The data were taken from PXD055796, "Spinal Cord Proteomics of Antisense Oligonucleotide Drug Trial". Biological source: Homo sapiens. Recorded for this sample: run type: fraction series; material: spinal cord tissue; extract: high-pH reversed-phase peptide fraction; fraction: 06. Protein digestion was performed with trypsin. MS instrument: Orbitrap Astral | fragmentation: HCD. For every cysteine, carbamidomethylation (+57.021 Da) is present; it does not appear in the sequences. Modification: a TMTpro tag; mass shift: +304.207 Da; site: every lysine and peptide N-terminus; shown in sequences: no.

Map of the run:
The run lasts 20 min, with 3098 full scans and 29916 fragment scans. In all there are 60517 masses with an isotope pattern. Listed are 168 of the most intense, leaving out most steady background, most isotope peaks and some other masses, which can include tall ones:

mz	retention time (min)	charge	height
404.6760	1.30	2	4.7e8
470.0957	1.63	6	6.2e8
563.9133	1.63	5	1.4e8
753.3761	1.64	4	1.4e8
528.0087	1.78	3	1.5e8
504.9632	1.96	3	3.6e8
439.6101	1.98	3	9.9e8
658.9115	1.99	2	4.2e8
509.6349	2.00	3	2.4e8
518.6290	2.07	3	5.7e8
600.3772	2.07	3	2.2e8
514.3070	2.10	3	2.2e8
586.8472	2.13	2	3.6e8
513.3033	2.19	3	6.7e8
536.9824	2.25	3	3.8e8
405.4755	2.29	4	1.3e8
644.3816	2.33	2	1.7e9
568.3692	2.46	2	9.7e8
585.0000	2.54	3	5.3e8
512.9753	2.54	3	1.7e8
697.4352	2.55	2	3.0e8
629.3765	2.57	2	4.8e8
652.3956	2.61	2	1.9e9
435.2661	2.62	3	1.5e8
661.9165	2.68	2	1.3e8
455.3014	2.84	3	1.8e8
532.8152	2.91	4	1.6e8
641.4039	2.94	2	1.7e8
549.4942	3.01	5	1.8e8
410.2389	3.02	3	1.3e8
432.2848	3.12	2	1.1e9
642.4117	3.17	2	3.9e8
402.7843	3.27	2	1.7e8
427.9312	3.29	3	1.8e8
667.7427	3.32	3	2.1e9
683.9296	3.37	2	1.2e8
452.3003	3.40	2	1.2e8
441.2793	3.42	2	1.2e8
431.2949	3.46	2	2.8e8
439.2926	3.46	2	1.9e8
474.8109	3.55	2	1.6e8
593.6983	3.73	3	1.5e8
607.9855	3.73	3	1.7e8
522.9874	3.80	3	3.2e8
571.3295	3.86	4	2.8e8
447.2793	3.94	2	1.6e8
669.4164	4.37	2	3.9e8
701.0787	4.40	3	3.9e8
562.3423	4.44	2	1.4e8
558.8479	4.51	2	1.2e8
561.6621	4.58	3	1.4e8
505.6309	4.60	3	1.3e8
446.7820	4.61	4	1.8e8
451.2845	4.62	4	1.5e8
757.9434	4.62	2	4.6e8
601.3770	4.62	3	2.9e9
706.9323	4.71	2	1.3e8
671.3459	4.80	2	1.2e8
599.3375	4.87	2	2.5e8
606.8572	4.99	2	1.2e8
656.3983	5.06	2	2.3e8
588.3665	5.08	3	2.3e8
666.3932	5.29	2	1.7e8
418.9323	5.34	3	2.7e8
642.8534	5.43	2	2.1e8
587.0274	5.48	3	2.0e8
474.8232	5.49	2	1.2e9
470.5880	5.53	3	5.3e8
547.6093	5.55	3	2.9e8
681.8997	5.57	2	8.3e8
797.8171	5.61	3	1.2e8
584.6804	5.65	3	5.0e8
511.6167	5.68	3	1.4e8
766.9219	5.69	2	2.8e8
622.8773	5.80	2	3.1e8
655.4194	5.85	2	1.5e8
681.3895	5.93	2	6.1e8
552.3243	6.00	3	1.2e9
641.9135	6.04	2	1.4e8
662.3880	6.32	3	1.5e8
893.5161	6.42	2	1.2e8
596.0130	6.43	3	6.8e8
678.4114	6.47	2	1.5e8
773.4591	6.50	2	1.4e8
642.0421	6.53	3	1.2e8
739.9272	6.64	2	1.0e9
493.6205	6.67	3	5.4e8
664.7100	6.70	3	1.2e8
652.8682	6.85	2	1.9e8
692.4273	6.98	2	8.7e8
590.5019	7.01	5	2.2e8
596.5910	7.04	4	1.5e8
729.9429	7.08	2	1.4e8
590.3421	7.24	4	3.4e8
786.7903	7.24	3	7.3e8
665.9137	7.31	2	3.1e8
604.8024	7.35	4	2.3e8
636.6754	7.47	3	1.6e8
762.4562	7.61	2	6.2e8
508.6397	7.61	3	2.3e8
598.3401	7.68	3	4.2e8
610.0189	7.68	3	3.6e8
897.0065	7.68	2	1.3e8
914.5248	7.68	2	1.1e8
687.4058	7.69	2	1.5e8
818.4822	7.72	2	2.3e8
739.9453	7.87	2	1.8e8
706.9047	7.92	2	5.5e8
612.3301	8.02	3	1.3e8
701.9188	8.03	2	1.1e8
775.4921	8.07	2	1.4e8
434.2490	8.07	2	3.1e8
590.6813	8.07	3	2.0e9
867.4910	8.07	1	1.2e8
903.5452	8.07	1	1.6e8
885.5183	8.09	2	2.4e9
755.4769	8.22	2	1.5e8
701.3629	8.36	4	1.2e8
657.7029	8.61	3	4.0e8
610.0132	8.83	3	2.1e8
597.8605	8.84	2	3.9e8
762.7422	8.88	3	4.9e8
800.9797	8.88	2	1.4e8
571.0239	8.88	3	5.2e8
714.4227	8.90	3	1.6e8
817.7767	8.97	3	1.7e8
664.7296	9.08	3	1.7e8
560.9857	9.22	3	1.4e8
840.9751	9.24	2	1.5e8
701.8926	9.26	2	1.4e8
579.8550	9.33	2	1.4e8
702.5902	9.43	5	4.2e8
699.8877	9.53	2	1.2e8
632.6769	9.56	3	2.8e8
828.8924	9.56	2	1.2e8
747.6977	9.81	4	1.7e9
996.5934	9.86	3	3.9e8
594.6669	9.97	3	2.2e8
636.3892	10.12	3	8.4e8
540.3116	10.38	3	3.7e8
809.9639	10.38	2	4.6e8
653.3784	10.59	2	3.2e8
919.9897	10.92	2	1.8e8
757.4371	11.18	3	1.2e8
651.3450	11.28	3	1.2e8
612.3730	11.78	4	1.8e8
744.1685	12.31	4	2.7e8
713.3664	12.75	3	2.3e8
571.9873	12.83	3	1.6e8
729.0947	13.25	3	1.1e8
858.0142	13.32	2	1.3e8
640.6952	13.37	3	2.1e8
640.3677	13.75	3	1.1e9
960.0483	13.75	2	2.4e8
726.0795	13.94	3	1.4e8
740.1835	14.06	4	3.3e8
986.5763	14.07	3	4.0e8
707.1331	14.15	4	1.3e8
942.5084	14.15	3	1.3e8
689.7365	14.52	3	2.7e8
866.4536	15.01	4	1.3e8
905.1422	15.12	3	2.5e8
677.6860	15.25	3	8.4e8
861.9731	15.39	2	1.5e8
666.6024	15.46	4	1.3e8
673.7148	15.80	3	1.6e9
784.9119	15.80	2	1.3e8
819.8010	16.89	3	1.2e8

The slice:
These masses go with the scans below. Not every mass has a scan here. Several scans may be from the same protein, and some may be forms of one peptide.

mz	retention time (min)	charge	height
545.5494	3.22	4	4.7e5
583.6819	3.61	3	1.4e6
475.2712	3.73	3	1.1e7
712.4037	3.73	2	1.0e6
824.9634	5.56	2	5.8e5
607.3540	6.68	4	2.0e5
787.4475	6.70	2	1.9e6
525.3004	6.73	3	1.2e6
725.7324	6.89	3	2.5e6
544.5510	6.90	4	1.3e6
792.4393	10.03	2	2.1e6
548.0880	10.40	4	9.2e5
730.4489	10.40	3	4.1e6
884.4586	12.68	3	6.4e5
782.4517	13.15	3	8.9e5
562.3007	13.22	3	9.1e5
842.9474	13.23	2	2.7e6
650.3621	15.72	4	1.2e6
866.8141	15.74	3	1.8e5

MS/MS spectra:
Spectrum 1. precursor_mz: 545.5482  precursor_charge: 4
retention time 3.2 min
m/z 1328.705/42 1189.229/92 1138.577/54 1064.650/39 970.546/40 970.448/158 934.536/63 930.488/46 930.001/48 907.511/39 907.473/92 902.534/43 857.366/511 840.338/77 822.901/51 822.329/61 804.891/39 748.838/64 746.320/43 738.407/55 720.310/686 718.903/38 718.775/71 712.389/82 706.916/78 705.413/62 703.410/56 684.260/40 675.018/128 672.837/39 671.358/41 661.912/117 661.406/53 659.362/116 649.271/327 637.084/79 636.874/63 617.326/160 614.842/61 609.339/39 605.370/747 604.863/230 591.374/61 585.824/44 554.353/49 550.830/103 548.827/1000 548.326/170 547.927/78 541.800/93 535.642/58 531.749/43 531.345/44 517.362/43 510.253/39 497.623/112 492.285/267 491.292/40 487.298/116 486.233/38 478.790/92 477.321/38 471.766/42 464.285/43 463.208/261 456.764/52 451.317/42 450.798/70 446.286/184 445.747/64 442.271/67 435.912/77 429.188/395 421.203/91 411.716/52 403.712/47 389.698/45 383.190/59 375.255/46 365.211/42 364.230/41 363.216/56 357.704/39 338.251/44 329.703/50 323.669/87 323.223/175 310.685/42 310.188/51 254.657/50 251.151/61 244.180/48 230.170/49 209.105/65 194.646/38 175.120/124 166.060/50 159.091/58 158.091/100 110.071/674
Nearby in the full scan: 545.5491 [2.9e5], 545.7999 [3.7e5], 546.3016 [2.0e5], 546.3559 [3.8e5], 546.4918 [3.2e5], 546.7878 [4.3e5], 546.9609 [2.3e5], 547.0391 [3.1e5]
What it could be: unassigned

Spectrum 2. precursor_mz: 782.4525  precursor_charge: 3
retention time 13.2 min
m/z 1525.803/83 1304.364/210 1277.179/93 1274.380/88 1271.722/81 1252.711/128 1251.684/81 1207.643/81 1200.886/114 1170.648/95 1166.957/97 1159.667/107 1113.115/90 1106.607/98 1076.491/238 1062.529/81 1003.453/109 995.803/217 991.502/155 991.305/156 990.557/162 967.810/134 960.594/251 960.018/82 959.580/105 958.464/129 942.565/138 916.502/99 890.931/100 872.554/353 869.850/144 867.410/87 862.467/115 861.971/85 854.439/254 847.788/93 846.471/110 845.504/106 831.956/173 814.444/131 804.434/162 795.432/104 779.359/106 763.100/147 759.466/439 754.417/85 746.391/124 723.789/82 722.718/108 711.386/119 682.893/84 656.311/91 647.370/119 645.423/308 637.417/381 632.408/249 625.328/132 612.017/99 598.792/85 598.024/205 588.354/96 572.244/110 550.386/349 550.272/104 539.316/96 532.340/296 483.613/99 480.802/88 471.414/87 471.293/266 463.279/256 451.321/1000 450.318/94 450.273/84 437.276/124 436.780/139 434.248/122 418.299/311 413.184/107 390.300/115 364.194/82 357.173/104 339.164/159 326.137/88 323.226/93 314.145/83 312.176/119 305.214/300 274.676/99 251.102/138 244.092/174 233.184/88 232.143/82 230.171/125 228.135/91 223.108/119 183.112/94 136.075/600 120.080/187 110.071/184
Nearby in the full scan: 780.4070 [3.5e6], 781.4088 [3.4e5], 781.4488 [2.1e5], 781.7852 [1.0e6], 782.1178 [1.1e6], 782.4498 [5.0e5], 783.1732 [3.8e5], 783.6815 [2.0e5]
What it could be:
  INLNISYEINEVSVK isolated at M+2 [high]
Fragment annotation:
- y1, 451.321
- y2, 550.386
- y3, 637.417
- b1, 418.299
- b2, 532.340
- b3, 645.423
- b4, 759.466
- b5, 872.554
- b6, 959.580
- b8, 1251.684
- a1, 390.300
- internal EIN-H2O, 339.164
- internal EIN, 357.173
- imm(Y), 136.075
- intact tag, 305.214

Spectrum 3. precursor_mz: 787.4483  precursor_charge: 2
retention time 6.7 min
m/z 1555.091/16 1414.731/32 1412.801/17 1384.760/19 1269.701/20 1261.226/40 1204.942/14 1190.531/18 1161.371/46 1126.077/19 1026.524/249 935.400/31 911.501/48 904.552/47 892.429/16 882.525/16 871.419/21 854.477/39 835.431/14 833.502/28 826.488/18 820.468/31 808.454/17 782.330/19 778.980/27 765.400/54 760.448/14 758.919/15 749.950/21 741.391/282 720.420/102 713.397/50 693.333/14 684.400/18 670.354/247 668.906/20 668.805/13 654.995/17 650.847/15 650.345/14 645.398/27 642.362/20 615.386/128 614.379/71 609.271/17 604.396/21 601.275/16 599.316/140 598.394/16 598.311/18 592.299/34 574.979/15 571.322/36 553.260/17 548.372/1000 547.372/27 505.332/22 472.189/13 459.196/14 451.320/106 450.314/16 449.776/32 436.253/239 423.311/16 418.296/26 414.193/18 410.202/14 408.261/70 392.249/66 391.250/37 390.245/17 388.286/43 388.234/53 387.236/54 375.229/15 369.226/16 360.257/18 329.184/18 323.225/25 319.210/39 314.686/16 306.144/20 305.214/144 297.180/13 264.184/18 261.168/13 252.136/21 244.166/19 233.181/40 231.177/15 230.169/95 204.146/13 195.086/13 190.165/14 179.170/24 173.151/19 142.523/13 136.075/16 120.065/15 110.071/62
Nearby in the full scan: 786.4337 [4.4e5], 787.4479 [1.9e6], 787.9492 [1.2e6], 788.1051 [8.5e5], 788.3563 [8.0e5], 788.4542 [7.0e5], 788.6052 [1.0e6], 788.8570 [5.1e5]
What it could be:
  MYAALGDPK [high]
Fragment annotation:
- y1, 451.320
- y2, 548.372
- y4, 720.420
- y5, 833.502
- y6, 904.552
- b1, 436.253
- b2, 599.316
- b3, 670.354
- b4, 741.391
- b5, 854.477
- b6, 911.501
- b7, 1026.524
- a1, 408.261
- a2, 571.322
- a3, 642.362
- a4, 713.397
- internal YAA, 306.144
- imm(Y), 136.075
- intact tag, 305.214

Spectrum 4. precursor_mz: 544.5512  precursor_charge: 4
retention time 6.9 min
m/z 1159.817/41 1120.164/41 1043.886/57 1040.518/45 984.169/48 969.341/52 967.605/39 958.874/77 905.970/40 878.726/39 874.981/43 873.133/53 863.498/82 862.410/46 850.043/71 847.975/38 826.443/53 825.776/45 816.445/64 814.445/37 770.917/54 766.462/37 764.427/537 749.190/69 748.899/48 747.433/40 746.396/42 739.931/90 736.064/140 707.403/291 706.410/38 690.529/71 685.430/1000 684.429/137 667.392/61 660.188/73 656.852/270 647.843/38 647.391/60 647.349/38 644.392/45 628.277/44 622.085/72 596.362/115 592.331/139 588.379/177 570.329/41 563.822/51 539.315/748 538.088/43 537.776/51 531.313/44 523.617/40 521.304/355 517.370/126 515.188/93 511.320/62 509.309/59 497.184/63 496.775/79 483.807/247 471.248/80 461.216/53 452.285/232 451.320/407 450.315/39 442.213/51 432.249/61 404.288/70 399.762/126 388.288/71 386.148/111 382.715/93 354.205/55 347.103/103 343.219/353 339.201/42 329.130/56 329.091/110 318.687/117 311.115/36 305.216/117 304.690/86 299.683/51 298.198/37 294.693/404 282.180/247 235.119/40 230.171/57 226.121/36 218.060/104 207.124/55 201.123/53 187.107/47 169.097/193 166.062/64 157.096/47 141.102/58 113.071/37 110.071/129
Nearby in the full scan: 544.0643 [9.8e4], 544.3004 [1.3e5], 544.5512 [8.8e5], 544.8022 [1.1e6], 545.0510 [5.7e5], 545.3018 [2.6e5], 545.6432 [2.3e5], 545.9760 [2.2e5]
What it could be:
  FSPAGVEGCPALPHK [high]
Fragment annotation:
- y1, 451.320
- y2, 588.379
- y2++, 294.693
- y3, 685.430
- y3++, 343.219
- y4++, 399.762
- y6++, 483.807
- y7++, 563.822
- y8++, 592.331
- y9++, 656.852
- b1, 452.285
- b2, 539.315
- b4, 707.403
- b5, 764.427
- b6, 863.498
- y9-H2O++, 647.843
- b2-H2O, 521.304
- a2, 511.320
- internal PA-CO, 141.102
- internal GV, 157.096
- internal PA, 169.097
- internal PH-CO, 207.124
- internal GC, 218.060
- internal PAG, 226.121
- internal PH, 235.119
- internal PAL, 282.180
- internal EGC-H2O, 329.091
- internal CPA, 329.130
- internal EGC, 347.103
- internal GCPA, 386.148
- internal CPAL, 442.213
- imm(H), 110.071
- intact tag, 305.216

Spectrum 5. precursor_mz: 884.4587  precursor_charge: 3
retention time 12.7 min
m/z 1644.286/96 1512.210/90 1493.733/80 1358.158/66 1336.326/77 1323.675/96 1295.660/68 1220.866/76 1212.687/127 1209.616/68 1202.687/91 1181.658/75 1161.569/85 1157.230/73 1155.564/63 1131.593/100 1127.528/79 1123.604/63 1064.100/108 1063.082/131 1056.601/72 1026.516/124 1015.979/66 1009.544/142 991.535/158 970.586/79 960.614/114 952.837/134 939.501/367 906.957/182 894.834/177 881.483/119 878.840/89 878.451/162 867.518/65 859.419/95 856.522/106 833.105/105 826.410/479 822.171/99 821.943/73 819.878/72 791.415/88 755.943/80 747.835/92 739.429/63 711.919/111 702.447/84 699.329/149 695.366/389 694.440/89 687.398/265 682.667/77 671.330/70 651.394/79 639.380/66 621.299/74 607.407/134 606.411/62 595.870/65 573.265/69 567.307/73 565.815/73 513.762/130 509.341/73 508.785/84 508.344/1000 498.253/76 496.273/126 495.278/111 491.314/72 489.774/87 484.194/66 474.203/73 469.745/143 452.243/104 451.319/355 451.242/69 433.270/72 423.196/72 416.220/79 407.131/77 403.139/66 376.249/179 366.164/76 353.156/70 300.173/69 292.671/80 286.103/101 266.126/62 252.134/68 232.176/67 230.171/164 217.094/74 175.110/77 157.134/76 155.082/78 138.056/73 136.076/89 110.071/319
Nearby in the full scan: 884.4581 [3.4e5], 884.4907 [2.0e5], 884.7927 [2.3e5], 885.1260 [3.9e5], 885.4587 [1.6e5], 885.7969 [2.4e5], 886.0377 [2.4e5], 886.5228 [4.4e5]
What it could be:
  FDQMLSESVTSIQGGCVGK [high]
Fragment annotation:
- y1, 451.319
- y2, 508.344
- y3, 607.407
- y6, 881.483
- y7, 1009.544
- b2, 567.307
- b3, 695.366
- b4, 826.410
- b5, 939.501
- b6, 1026.516
- b7, 1155.564
- y2-NH3, 491.314
- p-H2O+++, 878.451
- internal QGGC, 403.139

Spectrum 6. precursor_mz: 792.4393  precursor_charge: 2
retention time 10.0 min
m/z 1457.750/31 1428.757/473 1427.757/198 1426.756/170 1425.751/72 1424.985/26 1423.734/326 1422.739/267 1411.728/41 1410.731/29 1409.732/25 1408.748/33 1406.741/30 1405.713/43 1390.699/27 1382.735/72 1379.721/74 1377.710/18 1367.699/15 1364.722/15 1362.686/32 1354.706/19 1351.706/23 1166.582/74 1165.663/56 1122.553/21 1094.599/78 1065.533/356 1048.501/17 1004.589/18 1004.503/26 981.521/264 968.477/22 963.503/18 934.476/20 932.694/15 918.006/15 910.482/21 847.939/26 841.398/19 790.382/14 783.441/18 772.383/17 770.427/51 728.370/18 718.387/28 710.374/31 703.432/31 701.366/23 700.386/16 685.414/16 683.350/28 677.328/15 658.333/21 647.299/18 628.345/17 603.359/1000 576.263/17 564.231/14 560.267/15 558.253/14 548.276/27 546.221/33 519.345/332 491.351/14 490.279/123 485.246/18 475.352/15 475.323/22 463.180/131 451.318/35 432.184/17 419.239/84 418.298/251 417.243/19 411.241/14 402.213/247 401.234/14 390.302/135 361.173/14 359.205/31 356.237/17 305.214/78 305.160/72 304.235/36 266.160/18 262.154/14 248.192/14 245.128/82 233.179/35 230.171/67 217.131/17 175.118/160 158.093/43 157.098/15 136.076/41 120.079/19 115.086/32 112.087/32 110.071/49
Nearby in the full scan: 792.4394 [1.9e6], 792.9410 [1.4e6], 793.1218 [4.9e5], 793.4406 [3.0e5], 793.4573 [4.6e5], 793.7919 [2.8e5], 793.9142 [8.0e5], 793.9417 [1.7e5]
What it could be:
  LTPSYDLAPFR [high]
Fragment annotation:
- y1, 175.118
- y3, 419.239
- y4, 490.279
- y5, 603.359
- y6, 718.387
- y8, 968.477
- y9, 1065.533
- y10, 1166.582
- b1, 418.298
- b2, 519.345
- b4, 703.432
- b6, 981.521
- b7, 1094.599
- y1-NH3, 158.093
- y2-NH3, 305.160
- y3-NH3, 402.213
- y6-NH3, 701.366
- y9-NH3, 1048.501
- b4-H2O, 685.414
- b6-H2O, 963.503
- a1, 390.302
- a2, 491.351
- p-H2O++, 783.441
- internal PF-CO, 217.131
- internal PF, 245.128
- internal PSYD, 463.180
- internal PSYDL, 576.263
- internal PSYDLA, 647.299
- imm(R-NH3), 112.087
- imm(F), 120.079
- imm(Y), 136.076
- intact tag, 305.214

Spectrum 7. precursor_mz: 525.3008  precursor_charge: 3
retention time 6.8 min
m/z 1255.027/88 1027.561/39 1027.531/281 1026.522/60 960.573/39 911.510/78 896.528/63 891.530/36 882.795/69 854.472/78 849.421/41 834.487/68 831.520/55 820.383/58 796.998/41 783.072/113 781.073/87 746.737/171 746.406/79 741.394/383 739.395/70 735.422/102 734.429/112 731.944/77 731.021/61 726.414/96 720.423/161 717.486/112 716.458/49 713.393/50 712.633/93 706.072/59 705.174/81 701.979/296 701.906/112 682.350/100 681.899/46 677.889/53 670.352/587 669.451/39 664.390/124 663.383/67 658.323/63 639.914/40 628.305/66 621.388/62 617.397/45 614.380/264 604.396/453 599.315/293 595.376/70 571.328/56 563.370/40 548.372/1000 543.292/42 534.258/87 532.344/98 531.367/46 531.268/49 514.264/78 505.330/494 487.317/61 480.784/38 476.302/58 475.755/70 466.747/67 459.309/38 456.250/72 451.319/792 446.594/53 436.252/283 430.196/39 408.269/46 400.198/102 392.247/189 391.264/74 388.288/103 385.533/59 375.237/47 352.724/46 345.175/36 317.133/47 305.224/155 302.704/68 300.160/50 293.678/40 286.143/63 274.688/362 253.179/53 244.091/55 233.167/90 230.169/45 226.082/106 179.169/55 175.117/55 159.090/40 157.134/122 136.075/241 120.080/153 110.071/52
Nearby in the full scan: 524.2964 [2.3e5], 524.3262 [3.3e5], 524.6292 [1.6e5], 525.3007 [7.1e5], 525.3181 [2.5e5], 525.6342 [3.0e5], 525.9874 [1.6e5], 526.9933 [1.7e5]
Same neutral mass as scan 3, in a different charge state and at about the same time. Recurring here: that scan's b3, b4, b5, b6, b7, y1, y2 and y4.
What it could be:
  MYAALGDPK [high]
Fragment annotation:
- y1, 451.319
- y2, 548.372
- y2++, 274.688
- y4, 720.423
- b1, 436.252
- b2, 599.315
- b3, 670.352
- b4, 741.394
- b5, 854.472
- b6, 911.510
- b7, 1026.522
- a2, 571.328
- a4, 713.393
- imm(Y), 136.075

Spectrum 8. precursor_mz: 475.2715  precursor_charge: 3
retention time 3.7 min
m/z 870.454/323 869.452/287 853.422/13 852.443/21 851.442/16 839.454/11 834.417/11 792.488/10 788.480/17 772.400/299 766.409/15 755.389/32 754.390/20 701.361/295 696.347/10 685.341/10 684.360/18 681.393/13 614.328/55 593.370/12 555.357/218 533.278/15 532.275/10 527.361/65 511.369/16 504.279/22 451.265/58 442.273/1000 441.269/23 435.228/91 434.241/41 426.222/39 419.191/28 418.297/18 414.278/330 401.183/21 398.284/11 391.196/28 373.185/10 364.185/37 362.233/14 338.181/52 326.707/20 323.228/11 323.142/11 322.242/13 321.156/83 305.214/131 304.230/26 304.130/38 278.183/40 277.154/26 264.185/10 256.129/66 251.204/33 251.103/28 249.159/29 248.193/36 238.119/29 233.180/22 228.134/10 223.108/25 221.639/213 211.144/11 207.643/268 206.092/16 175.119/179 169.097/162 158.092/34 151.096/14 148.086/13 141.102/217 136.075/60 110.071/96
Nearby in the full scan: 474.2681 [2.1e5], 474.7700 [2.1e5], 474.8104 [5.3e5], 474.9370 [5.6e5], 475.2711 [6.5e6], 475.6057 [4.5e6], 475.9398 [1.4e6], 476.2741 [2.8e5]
What it could be:
  HLPASYLYR [high]
Fragment annotation:
- y1, 175.119
- y2, 338.181
- y3, 451.265
- y4, 614.328
- y5, 701.361
- y6, 772.400
- y7, 869.452
- y7++, 435.228
- b1, 442.273
- b1++, 221.639
- b2, 555.357
- b2++, 278.183
- b3++, 326.707
- y1-NH3, 158.092
- y2-NH3, 321.156
- y3-NH3, 434.241
- y6-H2O, 754.390
- y7-H2O, 851.442
- y7-H2O++, 426.222
- a1, 414.278
- a2, 527.361
- internal PA-CO, 141.102
- internal PA, 169.097
- internal LP, 211.144
- internal SY-CO, 223.108
- internal PAS-H2O, 238.119
- internal YL-CO, 249.159
- internal SY, 251.103
- internal PAS, 256.129
- internal YL, 277.154
- internal SYL, 364.185
- internal PASY, 419.191
- internal PASYL, 532.275
- imm(H), 110.071
- imm(Y), 136.075
- intact tag, 305.214

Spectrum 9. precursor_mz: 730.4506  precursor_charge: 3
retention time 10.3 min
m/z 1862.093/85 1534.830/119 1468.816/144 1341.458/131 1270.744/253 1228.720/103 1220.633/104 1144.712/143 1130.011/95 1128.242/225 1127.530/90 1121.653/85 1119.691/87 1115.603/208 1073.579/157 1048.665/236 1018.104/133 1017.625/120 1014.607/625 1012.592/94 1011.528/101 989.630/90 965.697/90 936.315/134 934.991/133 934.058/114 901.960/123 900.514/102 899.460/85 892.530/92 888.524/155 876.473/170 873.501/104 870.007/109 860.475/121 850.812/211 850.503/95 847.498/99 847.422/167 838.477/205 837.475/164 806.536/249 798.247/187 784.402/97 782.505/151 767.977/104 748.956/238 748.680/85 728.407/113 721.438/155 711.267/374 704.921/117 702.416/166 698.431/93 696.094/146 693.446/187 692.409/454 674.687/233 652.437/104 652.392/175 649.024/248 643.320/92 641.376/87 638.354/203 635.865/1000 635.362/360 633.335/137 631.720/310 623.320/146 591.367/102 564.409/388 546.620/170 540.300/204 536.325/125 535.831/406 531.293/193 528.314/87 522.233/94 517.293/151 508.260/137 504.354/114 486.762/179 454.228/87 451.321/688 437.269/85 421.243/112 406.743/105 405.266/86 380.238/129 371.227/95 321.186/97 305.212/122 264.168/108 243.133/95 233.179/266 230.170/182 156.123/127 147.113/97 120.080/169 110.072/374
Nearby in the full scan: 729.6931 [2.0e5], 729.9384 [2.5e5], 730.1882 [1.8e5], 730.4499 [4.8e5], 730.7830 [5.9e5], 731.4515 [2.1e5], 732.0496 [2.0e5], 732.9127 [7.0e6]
What it could be:
  AKFDAELLEIK [high]
Fragment annotation:
- y1, 451.321
- y2, 564.409
- y3, 693.446
- y4, 806.536
- y6, 1048.665
- y7, 1119.691
- b4++, 535.831
- b6, 1270.744
- b6++, 635.865
- b7++, 692.409
- b8++, 748.956
- b10++, 870.007
- imm(F), 120.080

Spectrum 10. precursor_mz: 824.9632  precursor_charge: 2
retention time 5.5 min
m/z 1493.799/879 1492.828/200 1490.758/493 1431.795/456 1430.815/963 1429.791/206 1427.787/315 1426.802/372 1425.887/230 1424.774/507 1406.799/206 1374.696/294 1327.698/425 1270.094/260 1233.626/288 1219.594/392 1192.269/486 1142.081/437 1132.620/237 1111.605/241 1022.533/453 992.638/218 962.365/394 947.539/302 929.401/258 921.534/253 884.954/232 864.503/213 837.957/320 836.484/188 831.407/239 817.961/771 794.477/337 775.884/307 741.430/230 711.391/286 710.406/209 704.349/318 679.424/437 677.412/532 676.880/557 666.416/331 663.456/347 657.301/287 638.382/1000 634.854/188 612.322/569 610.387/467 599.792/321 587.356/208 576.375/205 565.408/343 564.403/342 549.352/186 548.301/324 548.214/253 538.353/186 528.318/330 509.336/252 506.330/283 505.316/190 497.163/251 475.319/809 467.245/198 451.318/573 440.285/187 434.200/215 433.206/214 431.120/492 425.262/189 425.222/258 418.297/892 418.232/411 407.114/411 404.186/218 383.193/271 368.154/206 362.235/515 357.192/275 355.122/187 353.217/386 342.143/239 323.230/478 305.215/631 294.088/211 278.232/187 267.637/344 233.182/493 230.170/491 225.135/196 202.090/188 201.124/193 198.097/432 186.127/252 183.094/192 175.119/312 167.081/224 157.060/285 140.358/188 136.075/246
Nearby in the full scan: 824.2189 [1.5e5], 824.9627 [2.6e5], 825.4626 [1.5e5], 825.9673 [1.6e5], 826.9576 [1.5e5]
What it could be:
  GLYM(+15.99)ANDLK [medium]
Fragment annotation:
- y1, 451.318
- y2, 564.403
- y3, 679.424
- y5, 864.503
- b1, 362.235
- b2, 475.319
- b3, 638.382
- a3, 610.387
- imm(Y), 136.075
- intact tag, 305.215

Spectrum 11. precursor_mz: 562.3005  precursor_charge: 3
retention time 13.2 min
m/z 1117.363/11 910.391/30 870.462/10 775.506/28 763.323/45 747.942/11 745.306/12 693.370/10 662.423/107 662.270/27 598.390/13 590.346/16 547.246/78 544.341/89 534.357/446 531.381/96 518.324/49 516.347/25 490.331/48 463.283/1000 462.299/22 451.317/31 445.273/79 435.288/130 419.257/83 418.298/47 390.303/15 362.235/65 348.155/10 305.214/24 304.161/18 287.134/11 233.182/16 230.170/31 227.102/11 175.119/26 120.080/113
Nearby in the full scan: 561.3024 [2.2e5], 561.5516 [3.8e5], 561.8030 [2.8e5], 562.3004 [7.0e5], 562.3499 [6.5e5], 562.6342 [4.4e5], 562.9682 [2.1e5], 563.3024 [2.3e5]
What it could be:
  IIMLFTDGGEER [high]
Fragment annotation:
- y1, 175.119
- y2, 304.161
- y5, 547.246
- y6, 662.270
- y7, 763.323
- y8, 910.391
- b1, 418.298
- b2, 531.381
- b3, 662.423
- b4, 775.506
- y2-NH3, 287.134
- y7-H2O, 745.306
- a1, 390.303
- imm(F), 120.080
- intact tag, 305.214

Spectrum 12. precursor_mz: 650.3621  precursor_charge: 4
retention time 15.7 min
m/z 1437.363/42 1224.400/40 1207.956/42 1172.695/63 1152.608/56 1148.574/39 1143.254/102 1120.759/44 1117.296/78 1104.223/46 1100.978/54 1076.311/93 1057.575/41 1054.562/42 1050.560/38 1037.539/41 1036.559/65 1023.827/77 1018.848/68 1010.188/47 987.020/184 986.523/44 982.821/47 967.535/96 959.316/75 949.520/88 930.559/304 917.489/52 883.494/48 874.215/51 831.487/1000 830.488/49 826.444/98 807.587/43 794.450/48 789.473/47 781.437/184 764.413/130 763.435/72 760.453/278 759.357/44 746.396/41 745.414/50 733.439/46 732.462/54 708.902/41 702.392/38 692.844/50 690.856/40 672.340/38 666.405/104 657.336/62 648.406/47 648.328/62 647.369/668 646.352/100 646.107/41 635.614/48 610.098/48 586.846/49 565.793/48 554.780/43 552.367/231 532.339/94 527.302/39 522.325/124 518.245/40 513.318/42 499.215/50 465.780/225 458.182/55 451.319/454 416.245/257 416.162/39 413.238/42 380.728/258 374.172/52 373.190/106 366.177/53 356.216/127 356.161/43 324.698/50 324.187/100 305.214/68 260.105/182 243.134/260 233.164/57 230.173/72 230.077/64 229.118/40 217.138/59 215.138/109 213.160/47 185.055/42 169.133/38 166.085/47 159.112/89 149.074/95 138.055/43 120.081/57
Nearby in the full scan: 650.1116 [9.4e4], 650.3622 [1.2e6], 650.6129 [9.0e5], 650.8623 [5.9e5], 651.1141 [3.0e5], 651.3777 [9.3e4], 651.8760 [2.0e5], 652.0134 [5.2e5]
What it could be:
  NLDLAVLELMQSSVDNTK [high]
Fragment annotation:
- y1, 451.319
- y2, 552.367
- y3, 666.405
- y4, 781.437
- y6, 967.535
- y7, 1054.562
- y9++, 657.336
- b2, 532.339
- b3, 647.369
- b4, 760.453
- b5, 831.487
- b6, 930.559
- b8, 1172.695
- y3-H2O, 648.406
- y3-H2O++, 324.698
- y4-H2O, 763.435
- y4-NH3, 764.413
- y6-H2O, 949.520
- y7-H2O, 1036.559
- y7-NH3, 1037.539
- y9-H2O++, 648.328
- p-NH3++++, 646.107
- internal VL, 213.160
- internal LE-CO, 215.138
- internal LD, 229.118
- internal DN, 230.077
- internal LE, 243.134
- internal MQ, 260.105
- internal ELM-H2O, 356.161
- internal LEL, 356.216
- internal LMQ, 373.190
- internal ELM, 374.172
- internal LDLA, 413.238
- intact tag, 305.214
- p-NH3++++ iso1, 646.352

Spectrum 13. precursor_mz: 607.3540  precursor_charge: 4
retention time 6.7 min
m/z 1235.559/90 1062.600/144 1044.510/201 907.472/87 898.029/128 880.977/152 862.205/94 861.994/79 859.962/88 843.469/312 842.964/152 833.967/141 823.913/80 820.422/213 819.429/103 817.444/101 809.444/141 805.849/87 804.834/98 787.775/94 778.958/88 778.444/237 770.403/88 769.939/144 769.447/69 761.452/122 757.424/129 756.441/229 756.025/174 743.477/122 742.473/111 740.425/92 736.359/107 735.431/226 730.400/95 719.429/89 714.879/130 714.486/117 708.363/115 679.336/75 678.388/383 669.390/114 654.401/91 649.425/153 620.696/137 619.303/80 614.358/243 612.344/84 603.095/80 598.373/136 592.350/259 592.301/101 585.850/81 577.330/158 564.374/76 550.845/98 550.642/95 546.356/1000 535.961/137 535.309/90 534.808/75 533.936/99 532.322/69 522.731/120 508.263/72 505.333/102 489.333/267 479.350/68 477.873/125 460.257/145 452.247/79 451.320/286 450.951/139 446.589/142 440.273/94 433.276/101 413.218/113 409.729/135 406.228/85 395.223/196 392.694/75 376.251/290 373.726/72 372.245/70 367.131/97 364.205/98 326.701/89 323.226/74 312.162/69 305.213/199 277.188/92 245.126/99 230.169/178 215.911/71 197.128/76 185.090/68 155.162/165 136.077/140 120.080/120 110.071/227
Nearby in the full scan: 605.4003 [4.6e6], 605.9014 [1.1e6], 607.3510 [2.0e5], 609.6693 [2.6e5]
What it could be:
  ALGPVESLQGHLRDPTK [high]
Fragment annotation:
- y1, 451.320
- y3, 649.425
- y7++, 585.850
- y8++, 614.358
- y9++, 678.388
- y11++, 778.444
- y12++, 842.964
- b1, 376.251
- b2, 489.333
- b3, 546.356
- b5, 742.473
- y4-H2O++, 373.726
- y7-NH3++, 577.330
- y9-H2O++, 669.390
- y11-H2O++, 769.447
- y11-NH3++, 769.939
- y12-H2O++, 833.967
- b14-NH3++, 880.977
- a5, 714.486
- p-NH3++++, 603.095
- imm(H), 110.071
- intact tag, 305.213

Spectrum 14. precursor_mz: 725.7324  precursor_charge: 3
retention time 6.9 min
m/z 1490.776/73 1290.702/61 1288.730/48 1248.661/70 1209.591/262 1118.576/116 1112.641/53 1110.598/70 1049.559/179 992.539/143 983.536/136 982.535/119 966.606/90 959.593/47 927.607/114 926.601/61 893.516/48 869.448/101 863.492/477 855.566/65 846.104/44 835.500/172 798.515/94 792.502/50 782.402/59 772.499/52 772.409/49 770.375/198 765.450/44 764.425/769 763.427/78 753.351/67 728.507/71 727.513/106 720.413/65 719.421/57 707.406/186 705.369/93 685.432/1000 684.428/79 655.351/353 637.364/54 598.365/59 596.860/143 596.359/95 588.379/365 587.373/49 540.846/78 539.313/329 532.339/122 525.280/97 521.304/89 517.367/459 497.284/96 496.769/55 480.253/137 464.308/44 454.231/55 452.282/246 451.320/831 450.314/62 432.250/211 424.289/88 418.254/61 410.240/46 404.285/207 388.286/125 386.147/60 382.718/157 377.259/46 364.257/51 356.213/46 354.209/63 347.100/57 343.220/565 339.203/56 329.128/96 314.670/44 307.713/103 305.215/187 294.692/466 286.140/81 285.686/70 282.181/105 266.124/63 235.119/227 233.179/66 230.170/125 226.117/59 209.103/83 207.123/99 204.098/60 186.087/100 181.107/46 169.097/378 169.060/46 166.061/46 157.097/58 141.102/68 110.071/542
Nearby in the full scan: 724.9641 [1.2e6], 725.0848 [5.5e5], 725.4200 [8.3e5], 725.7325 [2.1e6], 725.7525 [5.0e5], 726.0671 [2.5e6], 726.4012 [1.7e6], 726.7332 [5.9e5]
Same neutral mass as scan 4, at another charge and at about the same time. Shared peaks include scan 4's b4, b5, b6, y1, y2, y2++, y3 and y3++.
What it could be:
  FSPAGVEGCPALPHK [high]
Fragment annotation:
- y1, 451.320
- y2, 588.379
- y2++, 294.692
- y3, 685.432
- y3++, 343.220
- y4, 798.515
- y6, 966.606
- b1, 452.282
- b2, 539.313
- b4, 707.406
- b5, 764.425
- b6, 863.492
- b7, 992.539
- b8, 1049.559
- b9, 1209.591
- b12, 1490.776
- b2-H2O, 521.304
- a1, 424.289
- a6, 835.500
- internal PA-CO, 141.102
- internal GV, 157.097
- internal PA, 169.097
- internal PH-CO, 207.123
- internal PAG, 226.117
- internal PH, 235.119
- internal PAL, 282.181
- internal GVE, 286.140
- internal CPA, 329.128
- internal EGC, 347.100
- internal GCPA, 386.147
- internal PAGVE, 454.231
- imm(H), 110.071
- intact tag, 305.215

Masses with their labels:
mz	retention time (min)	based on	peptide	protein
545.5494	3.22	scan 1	unknown	-
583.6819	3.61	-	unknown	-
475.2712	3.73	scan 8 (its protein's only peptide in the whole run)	HLPASYLYR	RFTN2 (rests on one peptide)
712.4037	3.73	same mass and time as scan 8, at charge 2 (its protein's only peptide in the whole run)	HLPASYLYR	RFTN2 (rests on one peptide)
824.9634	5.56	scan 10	GLYM(+15.99)ANDLK (uncertain)	GSTK1, if the peptide is right
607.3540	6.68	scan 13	ALGPVESLQGHLRDPTK	LLGL1
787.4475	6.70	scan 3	MYAALGDPK	PRKDC
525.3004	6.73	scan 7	MYAALGDPK	PRKDC
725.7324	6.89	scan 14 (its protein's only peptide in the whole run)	FSPAGVEGCPALPHK	AASS (rests on one peptide)
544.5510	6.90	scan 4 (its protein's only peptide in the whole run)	FSPAGVEGCPALPHK	AASS (rests on one peptide)
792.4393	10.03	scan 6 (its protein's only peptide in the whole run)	LTPSYDLAPFR	PIPOX (rests on one peptide)
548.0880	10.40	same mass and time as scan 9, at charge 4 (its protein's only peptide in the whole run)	AKFDAELLEIK	RWDD1 (rests on one peptide)
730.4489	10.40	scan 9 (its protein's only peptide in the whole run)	AKFDAELLEIK	RWDD1 (rests on one peptide)
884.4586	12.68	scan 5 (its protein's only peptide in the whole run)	FDQMLSESVTSIQGGCVGK	BBS7 (rests on one peptide)
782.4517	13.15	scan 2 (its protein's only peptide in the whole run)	INLNISYEINEVSVK isolated at M+2	BBS7 (rests on one peptide)
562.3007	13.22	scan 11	IIMLFTDGGEER	CACNA2D1
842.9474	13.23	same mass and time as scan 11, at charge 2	IIMLFTDGGEER	CACNA2D1
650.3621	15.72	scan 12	NLDLAVLELMQSSVDNTK	PRKDC
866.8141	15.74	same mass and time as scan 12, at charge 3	NLDLAVLELMQSSVDNTK	PRKDC

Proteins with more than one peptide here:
- Scans 2 and 5: 2 peptides of BBSome complex member BBS7 (BBS7, Q8IWZ6). These scans cover residues 281-299 and 589-603 of its 715 residues.
- Scans 3, 7 and 12: 2 peptides of DNA-dependent protein kinase catalytic subunit (PRKDC, P78527). These scans cover residues 1574-1591 and 3613-3621 of its 4128 residues.